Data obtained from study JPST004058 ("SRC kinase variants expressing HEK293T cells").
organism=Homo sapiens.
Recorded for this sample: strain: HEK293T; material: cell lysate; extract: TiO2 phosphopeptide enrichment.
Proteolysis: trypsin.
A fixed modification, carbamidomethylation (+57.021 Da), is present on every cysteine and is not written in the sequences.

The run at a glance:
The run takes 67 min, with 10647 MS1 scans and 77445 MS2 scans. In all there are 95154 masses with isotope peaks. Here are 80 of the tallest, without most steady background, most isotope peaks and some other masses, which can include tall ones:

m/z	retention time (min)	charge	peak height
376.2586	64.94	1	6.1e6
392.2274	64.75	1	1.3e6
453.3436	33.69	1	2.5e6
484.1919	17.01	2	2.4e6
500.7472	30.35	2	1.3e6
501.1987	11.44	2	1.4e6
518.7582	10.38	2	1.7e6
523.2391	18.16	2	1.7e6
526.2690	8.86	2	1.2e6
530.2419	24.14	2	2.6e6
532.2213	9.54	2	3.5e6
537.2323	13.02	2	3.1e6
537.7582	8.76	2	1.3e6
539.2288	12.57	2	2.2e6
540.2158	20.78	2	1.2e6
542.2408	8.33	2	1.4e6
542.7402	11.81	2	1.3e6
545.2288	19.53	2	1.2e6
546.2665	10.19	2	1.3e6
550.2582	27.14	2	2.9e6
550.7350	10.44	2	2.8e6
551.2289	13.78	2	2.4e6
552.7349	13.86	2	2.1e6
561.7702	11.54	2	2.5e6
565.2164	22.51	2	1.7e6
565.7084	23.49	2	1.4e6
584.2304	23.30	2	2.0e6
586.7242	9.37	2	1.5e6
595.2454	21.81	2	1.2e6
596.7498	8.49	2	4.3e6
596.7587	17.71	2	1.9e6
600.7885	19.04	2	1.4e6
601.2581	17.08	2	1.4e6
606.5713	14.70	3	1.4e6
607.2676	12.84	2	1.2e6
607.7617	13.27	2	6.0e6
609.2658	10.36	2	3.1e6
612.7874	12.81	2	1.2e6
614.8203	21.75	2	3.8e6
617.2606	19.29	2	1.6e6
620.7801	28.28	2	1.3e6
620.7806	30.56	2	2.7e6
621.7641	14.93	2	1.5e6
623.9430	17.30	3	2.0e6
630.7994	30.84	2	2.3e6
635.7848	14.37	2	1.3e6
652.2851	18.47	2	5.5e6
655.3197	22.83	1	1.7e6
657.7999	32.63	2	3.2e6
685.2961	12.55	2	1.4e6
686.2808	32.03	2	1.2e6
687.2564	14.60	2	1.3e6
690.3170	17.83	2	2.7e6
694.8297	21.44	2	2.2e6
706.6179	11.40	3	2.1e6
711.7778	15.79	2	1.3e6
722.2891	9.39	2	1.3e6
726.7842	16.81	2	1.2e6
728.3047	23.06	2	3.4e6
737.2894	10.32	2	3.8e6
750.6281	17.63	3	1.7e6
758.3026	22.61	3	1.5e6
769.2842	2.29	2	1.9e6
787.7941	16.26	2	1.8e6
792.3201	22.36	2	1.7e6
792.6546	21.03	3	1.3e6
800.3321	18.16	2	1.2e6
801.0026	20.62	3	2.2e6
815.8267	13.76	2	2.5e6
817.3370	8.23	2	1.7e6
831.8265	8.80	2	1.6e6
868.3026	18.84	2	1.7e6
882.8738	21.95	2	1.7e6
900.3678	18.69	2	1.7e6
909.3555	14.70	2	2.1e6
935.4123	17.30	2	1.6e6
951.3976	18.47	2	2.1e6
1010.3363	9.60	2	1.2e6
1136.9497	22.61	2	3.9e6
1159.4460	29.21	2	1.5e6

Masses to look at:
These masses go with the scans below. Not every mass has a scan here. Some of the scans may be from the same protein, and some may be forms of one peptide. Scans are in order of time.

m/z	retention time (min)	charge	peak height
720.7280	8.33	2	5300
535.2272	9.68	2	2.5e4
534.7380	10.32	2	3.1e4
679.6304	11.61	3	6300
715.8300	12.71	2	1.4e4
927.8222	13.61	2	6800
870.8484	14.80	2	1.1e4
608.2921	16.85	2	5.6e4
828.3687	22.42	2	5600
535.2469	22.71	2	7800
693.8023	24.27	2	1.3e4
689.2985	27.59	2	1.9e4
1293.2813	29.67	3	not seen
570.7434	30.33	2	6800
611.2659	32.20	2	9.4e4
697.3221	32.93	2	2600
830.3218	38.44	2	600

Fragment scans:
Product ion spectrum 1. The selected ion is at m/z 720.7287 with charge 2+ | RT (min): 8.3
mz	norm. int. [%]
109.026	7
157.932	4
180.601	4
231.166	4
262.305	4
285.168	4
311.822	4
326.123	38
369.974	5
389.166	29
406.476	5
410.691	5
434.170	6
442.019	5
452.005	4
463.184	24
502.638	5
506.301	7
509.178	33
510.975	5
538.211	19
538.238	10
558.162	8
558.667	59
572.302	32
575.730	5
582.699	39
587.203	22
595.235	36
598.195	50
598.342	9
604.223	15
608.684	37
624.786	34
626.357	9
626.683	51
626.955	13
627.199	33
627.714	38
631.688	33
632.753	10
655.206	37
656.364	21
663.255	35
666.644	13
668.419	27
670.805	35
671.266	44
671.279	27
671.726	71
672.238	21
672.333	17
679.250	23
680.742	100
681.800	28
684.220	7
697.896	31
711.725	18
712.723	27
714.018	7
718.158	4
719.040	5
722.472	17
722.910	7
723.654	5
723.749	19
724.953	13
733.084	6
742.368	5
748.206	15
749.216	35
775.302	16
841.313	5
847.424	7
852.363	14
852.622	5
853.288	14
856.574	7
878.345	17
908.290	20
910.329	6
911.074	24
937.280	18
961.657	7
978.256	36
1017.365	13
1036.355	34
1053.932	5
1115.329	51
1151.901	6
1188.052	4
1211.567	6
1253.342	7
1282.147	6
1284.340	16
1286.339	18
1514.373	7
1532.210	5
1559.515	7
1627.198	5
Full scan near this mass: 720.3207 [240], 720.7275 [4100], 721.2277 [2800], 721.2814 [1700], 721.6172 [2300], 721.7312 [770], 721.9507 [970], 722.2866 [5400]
Top candidate: MGHHDDY(+79.97)Y(+79.97)SR
Match confidence: 0.99
Other contenders: none in contention
Matched peaks: 671.726: precursor-H3PO4²⁺ | 1115.329: y7 | 626.683: y8²⁺ | 326.123: b3 | 655.206: y9²⁺ | 978.256: y6 | 463.184: b4 | 711.725: precursor-H2O²⁺ | 748.206: y4 | 558.162: y7²⁺

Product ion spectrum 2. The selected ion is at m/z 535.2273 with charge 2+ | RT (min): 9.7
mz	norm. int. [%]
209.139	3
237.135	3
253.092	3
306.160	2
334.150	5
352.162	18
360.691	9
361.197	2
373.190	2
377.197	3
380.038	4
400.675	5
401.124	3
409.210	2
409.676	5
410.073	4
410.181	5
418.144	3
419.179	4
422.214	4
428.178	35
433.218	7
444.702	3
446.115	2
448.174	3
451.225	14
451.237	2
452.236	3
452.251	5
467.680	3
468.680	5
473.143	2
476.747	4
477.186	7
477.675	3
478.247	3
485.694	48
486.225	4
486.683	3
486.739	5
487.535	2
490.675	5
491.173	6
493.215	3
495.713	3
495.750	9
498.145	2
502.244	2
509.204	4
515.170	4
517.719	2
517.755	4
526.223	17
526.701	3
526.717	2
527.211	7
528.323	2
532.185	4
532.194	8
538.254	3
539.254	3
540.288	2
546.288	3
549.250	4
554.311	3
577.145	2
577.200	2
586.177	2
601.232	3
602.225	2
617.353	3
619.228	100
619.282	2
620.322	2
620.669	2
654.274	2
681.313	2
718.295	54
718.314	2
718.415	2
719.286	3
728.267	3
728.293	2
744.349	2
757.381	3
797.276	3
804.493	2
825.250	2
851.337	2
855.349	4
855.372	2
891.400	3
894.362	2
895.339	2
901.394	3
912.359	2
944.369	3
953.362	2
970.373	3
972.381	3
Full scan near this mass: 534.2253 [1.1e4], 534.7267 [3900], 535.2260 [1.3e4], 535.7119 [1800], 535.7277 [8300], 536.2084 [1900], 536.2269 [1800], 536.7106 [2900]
Top candidate: VDHVSNY(+79.97)R
Match confidence: 0.99
Other contenders: none in contention
Matched peaks: 619.228: y4 | 718.295: y5 | 485.694: y7²⁺ | 428.178: y6²⁺ | 352.162: b3 | 526.223: precursor-H2O²⁺ | 451.225: b4 | 532.194: y3 | 477.186: y7-NH3²⁺ | 433.218: b4-H2O | 334.150: b3-H2O | 515.170: y3-NH3 | 419.179: y6-H2O²⁺ | 855.349: y6 | 970.373: y7 | 418.144: y2 | 401.124: y2-NH3 | 209.139: HV-CO internal | 237.135: HV internal | 448.174: b7²⁺ | 538.254: b5 | 253.092: DH internal | 953.362: y7-NH3 | 526.717: precursor-NH3²⁺ | 895.339: b7

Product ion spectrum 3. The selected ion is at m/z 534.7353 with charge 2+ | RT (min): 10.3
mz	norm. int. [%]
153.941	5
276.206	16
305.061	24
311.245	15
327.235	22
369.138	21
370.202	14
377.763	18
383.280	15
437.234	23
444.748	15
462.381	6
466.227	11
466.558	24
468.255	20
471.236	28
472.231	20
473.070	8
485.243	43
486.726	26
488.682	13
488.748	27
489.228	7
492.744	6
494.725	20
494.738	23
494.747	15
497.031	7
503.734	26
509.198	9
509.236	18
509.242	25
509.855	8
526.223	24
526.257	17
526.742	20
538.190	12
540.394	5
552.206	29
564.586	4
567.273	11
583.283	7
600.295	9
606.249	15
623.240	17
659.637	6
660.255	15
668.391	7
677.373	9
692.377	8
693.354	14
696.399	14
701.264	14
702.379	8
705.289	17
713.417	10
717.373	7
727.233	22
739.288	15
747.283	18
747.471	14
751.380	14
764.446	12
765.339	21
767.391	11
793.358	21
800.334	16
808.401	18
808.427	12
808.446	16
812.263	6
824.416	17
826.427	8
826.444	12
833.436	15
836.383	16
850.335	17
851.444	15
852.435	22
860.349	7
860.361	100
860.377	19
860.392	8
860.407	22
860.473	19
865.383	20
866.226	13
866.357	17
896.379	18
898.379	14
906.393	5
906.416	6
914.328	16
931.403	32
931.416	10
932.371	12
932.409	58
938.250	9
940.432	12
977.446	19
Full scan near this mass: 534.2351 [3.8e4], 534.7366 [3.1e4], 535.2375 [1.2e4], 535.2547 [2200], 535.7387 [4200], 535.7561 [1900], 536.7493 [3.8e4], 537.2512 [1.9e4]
Top candidate: HALSY(+79.97)NQR
Match confidence: 0.90
Other contenders: none in contention
Matched peaks: 860.361: y6 | 931.403: y7 | 526.223: precursor-NH3²⁺ | 747.283: y5 | 660.255: y4

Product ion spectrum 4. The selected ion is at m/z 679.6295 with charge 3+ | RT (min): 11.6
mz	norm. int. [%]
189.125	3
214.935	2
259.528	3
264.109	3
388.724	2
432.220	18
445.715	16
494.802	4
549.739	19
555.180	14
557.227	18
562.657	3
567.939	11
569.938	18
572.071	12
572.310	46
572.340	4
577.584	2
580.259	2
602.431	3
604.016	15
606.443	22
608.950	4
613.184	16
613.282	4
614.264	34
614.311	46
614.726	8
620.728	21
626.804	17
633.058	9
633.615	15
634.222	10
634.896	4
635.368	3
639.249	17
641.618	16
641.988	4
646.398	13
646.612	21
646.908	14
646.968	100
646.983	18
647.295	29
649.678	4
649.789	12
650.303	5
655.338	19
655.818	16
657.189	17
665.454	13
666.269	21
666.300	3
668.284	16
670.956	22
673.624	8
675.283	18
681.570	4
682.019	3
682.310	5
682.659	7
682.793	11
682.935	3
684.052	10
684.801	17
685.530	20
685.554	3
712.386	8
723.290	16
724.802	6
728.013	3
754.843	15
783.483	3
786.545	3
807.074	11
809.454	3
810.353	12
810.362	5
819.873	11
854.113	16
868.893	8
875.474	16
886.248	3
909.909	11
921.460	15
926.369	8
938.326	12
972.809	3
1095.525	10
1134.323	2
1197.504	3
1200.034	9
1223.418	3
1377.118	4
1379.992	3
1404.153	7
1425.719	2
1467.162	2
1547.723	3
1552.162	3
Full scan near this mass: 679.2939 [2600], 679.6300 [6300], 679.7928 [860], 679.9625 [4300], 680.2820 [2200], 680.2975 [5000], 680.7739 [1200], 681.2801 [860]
Top candidate: TTVEERKS(+79.97)SEAS(+79.97)PTAQR
Match confidence: 0.50
Other contenders: TTVEERKSS(+79.97)EAS(+79.97)PTAQR, 0.40
Same sequence; the site is what is uncertain.
Matched peaks (top candidate): 646.968: precursor-H3PO4³⁺ | 572.310: y5 | 614.264: b10²⁺ | 549.739: b9²⁺ | 754.843: y13-H3PO4²⁺ | 649.789: b11²⁺ | 810.353: y7 | 868.893: y15-H3PO4²⁺ | 712.386: y7-H3PO4 | 673.624: precursor-H2O³⁺

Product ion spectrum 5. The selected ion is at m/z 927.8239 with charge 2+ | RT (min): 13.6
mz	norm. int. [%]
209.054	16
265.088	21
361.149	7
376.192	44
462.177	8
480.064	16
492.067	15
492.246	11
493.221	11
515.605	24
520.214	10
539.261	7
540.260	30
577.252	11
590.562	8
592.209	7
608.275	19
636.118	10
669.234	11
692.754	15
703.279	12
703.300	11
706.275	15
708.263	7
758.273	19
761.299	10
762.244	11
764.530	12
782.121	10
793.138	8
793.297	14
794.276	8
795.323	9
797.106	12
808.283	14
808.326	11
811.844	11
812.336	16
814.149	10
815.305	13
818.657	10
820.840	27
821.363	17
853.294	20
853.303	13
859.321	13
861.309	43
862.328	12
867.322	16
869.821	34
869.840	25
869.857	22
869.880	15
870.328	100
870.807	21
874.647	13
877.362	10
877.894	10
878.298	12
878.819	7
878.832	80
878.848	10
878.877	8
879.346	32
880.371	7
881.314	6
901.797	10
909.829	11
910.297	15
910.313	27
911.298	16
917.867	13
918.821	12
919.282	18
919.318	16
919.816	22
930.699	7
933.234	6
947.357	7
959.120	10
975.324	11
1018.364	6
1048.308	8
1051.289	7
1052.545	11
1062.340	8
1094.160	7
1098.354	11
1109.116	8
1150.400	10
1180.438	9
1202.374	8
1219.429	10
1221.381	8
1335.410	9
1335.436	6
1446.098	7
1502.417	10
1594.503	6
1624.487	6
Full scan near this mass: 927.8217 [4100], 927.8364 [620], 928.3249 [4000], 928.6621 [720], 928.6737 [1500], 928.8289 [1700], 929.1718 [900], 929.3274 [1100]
Top candidate: NQGGYGGSSS(+79.97)SSS(+79.97)YGSGR
Match confidence: 0.15
Other contenders: NQGGYGGSSSS(+79.97)SS(+79.97)YGSGR, 0.15; NQGGYGGSSS(+79.97)SS(+79.97)SYGSGR, 0.10; NQGGYGGSSSS(+79.97)S(+79.97)SYGSGR, 0.10
Same sequence; the site is what is uncertain.
Matched peaks (top candidate): 878.832: precursor-H3PO4²⁺ | 376.192: y4 | 919.816: precursor-NH3²⁺ M+1 | 870.807: y17²⁺ | 608.275: y6-H3PO4 | 919.318: precursor-NH3²⁺ | 793.297: y7 | 918.821: precursor-H2O²⁺ | 703.279: b8-H2O | 808.326: b9 | 975.324: b10 | 520.214: b5 | 1180.438: y12-H3PO4 | 1062.340: b11 | 1221.381: y11 | 539.261: y5 | 1335.436: y13 | 1594.503: y16-H2O

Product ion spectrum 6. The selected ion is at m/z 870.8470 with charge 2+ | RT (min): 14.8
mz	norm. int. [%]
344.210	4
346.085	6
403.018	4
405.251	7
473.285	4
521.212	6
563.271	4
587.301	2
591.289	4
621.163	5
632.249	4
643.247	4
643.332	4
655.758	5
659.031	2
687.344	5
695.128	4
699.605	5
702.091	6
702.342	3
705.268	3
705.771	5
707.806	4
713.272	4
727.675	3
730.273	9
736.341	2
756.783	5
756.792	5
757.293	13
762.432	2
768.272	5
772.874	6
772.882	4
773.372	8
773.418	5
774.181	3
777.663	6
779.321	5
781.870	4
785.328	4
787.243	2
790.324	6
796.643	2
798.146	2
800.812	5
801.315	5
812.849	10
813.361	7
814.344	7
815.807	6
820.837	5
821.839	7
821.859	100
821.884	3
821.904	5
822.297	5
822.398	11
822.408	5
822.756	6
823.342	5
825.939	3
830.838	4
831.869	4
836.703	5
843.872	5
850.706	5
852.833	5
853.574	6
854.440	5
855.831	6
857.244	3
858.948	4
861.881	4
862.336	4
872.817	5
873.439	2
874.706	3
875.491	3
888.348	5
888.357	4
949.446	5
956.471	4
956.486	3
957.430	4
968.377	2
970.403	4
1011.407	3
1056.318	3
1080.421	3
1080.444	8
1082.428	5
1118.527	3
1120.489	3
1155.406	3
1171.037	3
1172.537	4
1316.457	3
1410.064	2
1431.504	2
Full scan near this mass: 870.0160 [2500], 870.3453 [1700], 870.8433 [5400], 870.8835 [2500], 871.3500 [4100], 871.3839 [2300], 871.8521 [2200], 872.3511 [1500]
Top candidate: LDSDRVSS(+79.97)AS(+79.97)STAER
Match confidence: 0.40
Other contenders: LDSDRVSS(+79.97)ASS(+79.97)TAER, 0.15; LDSDRVS(+79.97)SAS(+79.97)STAER, 0.15; LDSDRVSS(+79.97)ASST(+79.97)AER, 0.10
Same sequence; the site is what is uncertain.
Matched peaks (top candidate): 821.859: precursor-H3PO4²⁺ | 730.273: y6 | 773.372: b7 | 1080.444: b10-H3PO4 | 801.315: y7 | 655.758: y11²⁺ | 756.792: y13²⁺ | 862.336: precursor-NH3²⁺ | 713.272: y12²⁺ | 563.271: y5 | 707.806: y13-H3PO4²⁺ | 1011.407: b9

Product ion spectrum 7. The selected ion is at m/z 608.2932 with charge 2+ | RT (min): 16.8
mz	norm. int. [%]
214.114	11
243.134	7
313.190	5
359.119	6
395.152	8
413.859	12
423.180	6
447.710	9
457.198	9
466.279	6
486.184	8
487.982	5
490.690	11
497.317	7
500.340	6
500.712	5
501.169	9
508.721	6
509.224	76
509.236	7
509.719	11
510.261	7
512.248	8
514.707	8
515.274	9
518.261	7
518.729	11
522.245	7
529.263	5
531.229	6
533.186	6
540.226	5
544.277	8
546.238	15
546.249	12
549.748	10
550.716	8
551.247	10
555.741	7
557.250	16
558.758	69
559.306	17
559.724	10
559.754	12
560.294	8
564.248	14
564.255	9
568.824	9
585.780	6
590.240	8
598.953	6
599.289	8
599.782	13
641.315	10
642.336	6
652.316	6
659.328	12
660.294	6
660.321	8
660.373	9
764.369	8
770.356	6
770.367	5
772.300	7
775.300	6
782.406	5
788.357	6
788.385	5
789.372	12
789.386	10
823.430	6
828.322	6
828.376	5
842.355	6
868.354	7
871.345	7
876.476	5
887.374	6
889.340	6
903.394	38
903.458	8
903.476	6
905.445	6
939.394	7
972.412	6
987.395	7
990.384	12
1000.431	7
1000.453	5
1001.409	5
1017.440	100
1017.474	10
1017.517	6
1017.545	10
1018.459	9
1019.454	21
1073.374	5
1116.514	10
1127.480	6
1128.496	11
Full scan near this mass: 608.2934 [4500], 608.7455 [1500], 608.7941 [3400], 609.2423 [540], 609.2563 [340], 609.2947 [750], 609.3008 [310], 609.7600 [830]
Top candidate: VVNDELY(+79.97)RK
Match confidence: 0.99
Other contenders: none in contention
Matched peaks: 1017.440: y7 | 509.224: y7²⁺ | 558.758: y8²⁺ | 903.394: y6 | 559.306: precursor-H3PO4²⁺ | 557.250: b5 | 599.782: precursor-NH3²⁺ | 546.249: y3 | 659.328: y4 | 549.748: y8-H2O²⁺ | 1116.514: y8 | 641.315: y4-H2O | 599.289: precursor-H2O²⁺ | 1000.431: y7-NH3 | 359.119: NDE internal | 770.356: y5-H2O | 788.357: y5 | 313.190: b3 | 529.263: a5 | 540.226: b5-NH3 | 500.712: y7-NH3²⁺

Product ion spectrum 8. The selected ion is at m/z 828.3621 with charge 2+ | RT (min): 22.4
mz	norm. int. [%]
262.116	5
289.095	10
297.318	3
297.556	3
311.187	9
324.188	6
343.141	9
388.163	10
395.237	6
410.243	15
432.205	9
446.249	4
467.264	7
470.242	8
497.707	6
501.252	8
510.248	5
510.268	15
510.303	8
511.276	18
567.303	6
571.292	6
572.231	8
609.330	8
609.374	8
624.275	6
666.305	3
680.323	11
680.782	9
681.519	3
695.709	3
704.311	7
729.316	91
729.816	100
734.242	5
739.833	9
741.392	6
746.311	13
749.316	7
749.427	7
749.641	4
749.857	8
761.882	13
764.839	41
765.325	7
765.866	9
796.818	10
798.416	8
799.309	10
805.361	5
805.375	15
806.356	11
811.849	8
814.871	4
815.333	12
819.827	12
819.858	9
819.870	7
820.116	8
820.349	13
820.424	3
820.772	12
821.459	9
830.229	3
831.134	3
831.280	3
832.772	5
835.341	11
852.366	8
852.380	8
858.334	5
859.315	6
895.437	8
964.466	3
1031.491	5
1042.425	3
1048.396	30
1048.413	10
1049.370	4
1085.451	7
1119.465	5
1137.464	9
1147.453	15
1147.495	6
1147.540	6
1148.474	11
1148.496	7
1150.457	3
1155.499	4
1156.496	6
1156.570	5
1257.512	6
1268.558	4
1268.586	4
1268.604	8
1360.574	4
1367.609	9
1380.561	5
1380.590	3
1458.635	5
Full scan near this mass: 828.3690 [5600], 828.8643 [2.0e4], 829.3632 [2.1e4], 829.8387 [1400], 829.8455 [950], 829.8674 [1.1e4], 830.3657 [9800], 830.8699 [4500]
Top candidate: CQVIY(+79.97)NGGITGHEK
Match confidence: 0.90
Other contenders: none in contention
Matched peaks: 746.311: b13-H2O²⁺ | 289.095: b2 | 388.163: b3 | 739.833: y13-NH3²⁺ | 1137.464: y10-H2O | 1367.609: y12 | 819.858: precursor-NH3²⁺ | 501.252: b4 | 798.416: y8 | 470.242: y4 | 895.437: y9-NH3 | 1085.451: b9 | 741.392: y7 | 571.292: y5 | 858.334: b6 | 1268.558: y11 | 1155.499: y10 | 1380.590: b12

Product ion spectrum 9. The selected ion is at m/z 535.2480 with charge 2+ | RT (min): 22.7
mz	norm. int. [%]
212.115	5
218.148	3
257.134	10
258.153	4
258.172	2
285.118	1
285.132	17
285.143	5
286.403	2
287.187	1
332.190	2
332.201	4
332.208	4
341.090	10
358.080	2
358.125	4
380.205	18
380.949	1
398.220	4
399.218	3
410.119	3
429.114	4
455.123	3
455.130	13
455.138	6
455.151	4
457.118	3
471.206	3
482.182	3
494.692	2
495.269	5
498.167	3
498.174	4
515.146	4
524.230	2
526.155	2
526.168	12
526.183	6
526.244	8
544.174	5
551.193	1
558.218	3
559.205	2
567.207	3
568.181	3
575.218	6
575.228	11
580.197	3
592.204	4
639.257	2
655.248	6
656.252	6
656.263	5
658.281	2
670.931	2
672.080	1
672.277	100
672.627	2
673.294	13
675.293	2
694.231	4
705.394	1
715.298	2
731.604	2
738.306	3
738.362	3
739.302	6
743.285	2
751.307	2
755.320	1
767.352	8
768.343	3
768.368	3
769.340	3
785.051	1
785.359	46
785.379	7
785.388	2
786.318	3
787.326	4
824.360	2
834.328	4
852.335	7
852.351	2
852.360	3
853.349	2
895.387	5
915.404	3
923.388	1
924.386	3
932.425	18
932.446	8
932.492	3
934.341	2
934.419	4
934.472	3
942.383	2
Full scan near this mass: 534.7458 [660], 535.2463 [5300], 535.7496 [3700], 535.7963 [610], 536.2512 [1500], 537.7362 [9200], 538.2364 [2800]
Top candidate: HFIPY(+79.97)NAK
Match confidence: 0.99
Other contenders: none in contention
Matched peaks: 672.277: y5 | 785.359: y6 | 932.425: y7 | 380.205: b3-H2O | 285.132: b2 | 455.130: PY(+79.97)N internal | 526.168: PY(+79.97)NA internal | 341.090: PY(+79.97) internal | 526.244: precursor-H2O²⁺ | 575.218: y4 | 655.248: y5-NH3 | 495.269: b4 | 895.387: a7 | 398.220: b3 | 429.114: Y(+79.97)NA internal | 834.328: b6-H2O | 218.148: y2 | 915.404: y7-NH3 | 768.343: y6-NH3 | 738.306: b5 | 853.349: b6 M+1 | 852.351: b6 | 332.190: y3 | 358.080: Y(+79.97)N internal | 923.388: b7

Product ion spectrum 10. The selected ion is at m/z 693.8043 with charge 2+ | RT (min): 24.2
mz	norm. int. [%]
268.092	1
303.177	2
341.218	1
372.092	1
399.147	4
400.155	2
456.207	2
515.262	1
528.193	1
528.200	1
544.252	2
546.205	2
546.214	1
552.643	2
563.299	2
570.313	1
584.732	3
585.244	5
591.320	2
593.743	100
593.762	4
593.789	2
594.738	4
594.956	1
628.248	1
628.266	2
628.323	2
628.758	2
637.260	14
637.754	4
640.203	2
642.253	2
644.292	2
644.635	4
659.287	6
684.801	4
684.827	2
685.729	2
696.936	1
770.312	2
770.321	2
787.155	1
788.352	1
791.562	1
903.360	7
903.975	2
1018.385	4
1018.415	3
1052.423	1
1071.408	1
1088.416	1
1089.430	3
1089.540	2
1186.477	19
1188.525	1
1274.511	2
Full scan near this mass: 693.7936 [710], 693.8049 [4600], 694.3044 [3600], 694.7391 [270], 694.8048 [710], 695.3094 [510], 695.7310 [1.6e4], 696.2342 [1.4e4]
Top candidate: LSPADDELY(+79.97)QR
Match confidence: 0.99
Other contenders: none in contention
Matched peaks: 593.743: y9²⁺ | 1186.477: y9 | 637.260: y10²⁺ | 903.360: y6 | 659.287: y4 | 1018.385: y7 | 684.801: precursor-H2O²⁺ | 1089.430: y8 | 584.732: y9-H2O²⁺ | 770.321: y5-H2O | 642.253: y4-NH3 | 546.205: y3 | 303.177: y2 | 628.248: y10-H2O²⁺ | 1071.408: y8-H2O | 372.092: Y(+79.97)Q internal | 528.193: y3-H2O

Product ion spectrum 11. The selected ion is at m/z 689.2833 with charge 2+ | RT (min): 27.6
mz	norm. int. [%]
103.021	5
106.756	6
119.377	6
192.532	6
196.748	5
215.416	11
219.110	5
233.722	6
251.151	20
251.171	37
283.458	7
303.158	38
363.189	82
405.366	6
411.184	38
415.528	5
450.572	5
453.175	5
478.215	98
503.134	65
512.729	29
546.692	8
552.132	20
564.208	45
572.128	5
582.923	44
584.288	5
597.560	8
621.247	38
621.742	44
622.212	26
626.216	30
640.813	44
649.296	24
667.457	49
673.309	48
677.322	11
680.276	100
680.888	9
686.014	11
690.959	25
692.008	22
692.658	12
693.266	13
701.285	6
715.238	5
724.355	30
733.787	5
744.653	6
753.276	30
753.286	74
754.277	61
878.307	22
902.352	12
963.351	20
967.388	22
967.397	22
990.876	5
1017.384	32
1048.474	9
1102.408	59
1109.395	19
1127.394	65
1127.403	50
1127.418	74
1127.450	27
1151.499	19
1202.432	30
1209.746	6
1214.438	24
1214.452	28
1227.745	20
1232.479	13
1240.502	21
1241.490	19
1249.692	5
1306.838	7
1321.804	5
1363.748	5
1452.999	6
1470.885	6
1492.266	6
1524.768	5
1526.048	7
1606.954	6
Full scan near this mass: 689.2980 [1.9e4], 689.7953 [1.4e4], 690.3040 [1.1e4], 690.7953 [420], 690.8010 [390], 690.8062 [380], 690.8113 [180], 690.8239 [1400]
Top candidate: HLCY(+79.97)VFDSEK
Match confidence: 0.99
Other contenders: none in contention
Matched peaks: 680.276: precursor-H2O²⁺ | 478.215: y4 | 363.189: y3 | 1127.418: y8 | 503.134: CY(+79.97)V internal | 1102.408: b8 | 564.208: y8²⁺ | 411.184: b3 | 724.355: y6 | 753.276: b5 | 967.388: y7 | 1240.502: y9 | 251.151: b2 | 1109.395: y8-H2O

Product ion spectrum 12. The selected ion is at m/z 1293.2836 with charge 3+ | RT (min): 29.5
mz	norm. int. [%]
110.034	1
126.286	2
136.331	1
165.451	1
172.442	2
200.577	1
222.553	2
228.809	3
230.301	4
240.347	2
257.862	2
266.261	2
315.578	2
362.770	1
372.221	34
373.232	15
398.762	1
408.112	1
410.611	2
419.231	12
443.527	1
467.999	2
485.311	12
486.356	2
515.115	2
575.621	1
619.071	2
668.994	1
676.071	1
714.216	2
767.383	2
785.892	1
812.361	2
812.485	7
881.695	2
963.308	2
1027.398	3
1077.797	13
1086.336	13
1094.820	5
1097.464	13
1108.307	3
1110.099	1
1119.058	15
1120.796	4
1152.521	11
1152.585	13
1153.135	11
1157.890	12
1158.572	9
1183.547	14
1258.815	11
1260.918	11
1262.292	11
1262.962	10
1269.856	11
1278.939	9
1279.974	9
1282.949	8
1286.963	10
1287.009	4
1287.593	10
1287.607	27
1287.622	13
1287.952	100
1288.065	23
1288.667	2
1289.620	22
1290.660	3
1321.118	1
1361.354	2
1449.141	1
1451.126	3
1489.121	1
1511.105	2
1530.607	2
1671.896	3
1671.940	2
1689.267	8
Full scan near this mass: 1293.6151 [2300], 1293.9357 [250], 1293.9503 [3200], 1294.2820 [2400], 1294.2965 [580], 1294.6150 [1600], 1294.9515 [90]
Top candidate: none found

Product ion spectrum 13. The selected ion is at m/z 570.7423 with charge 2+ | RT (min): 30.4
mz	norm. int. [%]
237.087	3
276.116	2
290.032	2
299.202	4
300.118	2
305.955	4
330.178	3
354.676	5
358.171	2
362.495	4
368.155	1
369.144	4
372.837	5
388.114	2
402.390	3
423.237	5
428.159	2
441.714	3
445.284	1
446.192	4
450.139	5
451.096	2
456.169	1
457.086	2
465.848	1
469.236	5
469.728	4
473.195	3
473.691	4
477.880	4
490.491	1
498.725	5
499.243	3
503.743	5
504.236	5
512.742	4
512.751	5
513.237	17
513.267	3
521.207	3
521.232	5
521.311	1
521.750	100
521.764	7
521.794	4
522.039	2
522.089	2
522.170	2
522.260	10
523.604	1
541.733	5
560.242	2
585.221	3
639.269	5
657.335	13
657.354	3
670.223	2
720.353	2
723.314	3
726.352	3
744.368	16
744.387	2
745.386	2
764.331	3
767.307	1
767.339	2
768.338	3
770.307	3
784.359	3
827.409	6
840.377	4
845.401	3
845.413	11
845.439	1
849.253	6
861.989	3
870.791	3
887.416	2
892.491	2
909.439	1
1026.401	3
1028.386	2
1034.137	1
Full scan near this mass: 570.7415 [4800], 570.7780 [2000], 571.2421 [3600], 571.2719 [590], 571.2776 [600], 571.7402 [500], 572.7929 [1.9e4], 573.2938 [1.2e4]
Top candidate: S(+79.97)QTSSFFTR
Match confidence: 0.98
Other contenders: none in contention
Matched peaks: 521.750: precursor-H3PO4²⁺ | 744.368: y6 | 657.335: y5 | 845.413: y7 | 827.409: y7-H2O | 423.237: y3 | 726.352: y6-H2O | 473.195: b5-H3PO4 | 767.339: b7-H3PO4

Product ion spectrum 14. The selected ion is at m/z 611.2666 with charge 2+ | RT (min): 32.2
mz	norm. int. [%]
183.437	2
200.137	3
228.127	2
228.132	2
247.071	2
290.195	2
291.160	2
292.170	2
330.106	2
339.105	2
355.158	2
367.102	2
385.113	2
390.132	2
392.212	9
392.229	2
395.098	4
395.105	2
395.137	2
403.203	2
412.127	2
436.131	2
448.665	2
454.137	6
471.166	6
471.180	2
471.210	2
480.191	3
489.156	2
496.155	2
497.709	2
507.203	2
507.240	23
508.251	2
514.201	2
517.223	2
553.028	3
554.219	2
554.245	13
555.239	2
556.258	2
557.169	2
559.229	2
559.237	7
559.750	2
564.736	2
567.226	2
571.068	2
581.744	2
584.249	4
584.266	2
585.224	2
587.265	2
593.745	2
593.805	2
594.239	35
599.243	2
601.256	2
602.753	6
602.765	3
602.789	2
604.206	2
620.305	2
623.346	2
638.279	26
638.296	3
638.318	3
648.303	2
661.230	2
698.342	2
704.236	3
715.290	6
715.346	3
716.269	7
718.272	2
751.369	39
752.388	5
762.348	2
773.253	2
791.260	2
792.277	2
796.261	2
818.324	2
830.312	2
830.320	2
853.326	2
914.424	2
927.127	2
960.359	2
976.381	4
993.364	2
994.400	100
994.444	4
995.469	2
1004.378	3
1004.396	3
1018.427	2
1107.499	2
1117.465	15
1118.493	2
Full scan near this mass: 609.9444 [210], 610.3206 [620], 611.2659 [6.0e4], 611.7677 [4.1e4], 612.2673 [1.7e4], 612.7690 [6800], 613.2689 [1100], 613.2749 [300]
Top candidate: NIY(+79.97)LMDTSGK
Match confidence: 0.99
Other contenders: none in contention
Matched peaks: 994.400: y8 | 751.369: y7 | 638.279: y6 | 507.240: y5 | 554.245: y9²⁺ | 392.212: y4 | 454.137: b3-NH3 | 471.166: b3 | 602.753: precursor-NH3²⁺ | 715.290: b5 | 976.381: y8-H2O | 584.249: b4 | 200.137: a2 | 1107.499: y9 | 497.709: y8²⁺ | 567.226: b4-NH3 | 830.312: b6 | 228.132: b2 | 556.258: a4

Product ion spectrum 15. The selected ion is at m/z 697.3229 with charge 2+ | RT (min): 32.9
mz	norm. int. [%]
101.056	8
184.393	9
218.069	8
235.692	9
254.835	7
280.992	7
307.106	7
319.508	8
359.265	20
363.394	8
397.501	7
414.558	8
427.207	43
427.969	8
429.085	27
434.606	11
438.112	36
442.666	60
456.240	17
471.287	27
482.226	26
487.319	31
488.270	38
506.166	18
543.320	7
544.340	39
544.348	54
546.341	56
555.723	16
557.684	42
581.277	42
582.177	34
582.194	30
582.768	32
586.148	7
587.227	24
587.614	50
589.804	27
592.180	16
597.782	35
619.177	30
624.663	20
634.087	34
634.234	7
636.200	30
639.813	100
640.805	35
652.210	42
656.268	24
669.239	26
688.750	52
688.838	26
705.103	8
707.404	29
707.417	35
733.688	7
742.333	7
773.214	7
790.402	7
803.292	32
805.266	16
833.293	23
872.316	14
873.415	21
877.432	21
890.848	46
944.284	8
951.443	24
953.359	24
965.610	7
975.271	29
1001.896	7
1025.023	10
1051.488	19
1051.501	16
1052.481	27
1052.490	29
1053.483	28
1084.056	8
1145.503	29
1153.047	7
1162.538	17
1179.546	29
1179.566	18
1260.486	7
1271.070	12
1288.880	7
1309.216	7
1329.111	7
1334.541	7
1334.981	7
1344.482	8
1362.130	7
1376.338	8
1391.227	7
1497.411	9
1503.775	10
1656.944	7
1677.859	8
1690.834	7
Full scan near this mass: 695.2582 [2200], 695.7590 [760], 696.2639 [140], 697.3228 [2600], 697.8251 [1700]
Top candidate: DVQTY(+79.97)YGQVLK
Match confidence: 0.95
Other contenders: none in contention
Matched peaks: 639.813: y10²⁺ | 544.348: y5 | 581.277: y9-H2O²⁺ | 487.319: y4 | 707.404: y6 | 1179.546: y9 | 669.239: b5-H2O | 359.265: y3 | 1051.488: y8 | 1162.538: y9-NH3

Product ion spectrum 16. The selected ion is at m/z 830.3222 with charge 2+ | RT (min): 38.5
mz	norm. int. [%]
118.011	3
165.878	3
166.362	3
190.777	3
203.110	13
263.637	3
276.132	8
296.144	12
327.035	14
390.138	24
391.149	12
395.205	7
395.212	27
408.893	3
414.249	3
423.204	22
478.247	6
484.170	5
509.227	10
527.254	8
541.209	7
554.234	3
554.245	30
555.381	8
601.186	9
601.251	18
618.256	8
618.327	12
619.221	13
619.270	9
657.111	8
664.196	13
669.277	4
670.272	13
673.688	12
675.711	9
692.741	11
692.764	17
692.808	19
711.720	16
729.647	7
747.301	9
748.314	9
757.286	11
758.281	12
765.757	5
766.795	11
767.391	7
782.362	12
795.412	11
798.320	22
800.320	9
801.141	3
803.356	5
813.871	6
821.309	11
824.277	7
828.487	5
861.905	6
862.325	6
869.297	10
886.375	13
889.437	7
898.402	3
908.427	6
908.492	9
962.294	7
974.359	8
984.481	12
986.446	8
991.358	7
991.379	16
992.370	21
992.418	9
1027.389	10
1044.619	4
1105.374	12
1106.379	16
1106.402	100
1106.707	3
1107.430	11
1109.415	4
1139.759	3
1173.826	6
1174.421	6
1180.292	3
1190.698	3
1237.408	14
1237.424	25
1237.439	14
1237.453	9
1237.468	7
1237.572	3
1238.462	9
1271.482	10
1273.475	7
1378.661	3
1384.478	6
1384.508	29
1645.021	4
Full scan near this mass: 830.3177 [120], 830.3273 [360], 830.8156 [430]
Top candidate: GAFFMDEDEEVY(+79.97)K
Match confidence: 0.99
Other contenders: none in contention
Matched peaks: 1106.402: y8 | 554.245: b5 | 1384.508: y10 | 395.212: a4 | 390.138: y2 | 798.320: b7 | 423.204: b4 | 692.764: y10²⁺ | 1237.439: y9 | 619.221: y9²⁺ | 821.309: precursor-H2O²⁺ | 757.286: y11-H2O²⁺ | 747.301: y5 | 618.256: y4 | 276.132: b3 | 991.358: y7 | 862.325: y6 | 669.277: b6

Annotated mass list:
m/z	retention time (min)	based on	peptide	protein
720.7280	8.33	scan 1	MGHHDDY(+79.97)Y(+79.97)SR	ZRSR2
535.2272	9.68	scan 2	VDHVSNY(+79.97)R	RBMX2
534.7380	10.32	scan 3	HALSY(+79.97)NQR	SMC6
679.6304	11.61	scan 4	TTVEERKS(+79.97)SEAS(+79.97)PTAQR (site uncertain)	BRAP
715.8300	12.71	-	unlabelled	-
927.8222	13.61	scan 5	NQGGYGGSSS(+79.97)SSS(+79.97)YGSGR (only a guess)	HNRNPA1 (or a close relative), if the peptide is right
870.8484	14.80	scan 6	LDSDRVSS(+79.97)AS(+79.97)STAER (site uncertain)	AFDN
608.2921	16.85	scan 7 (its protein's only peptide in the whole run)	VVNDELY(+79.97)RK	INPP5B (rests on one peptide)
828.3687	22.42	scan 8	CQVIY(+79.97)NGGITGHEK	AS3MT
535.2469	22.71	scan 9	HFIPY(+79.97)NAK	GULP1
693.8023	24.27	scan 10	LSPADDELY(+79.97)QR	NDUFAF3
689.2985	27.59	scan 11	HLCY(+79.97)VFDSEK	GULP1
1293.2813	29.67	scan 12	unlabelled	-
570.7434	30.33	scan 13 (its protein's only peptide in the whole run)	S(+79.97)QTSSFFTR	RNF34 (rests on one peptide)
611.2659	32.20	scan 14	NIY(+79.97)LMDTSGK	RPA1
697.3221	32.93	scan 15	DVQTY(+79.97)YGQVLK	AS3MT
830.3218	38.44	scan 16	GAFFMDEDEEVY(+79.97)K	MFAP1

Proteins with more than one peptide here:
- Scans 8 and 15: 2 peptides of Arsenite methyltransferase (AS3MT, Q9HBK9). These scans cover residues 12-22 and 271-284 of its 375 residues.
- Scans 9 and 11: 2 peptides of PTB domain-containing engulfment adapter protein 1 (GULP1, Q9UBP9). These scans cover residues 23-30 and 123-132 of its 304 residues.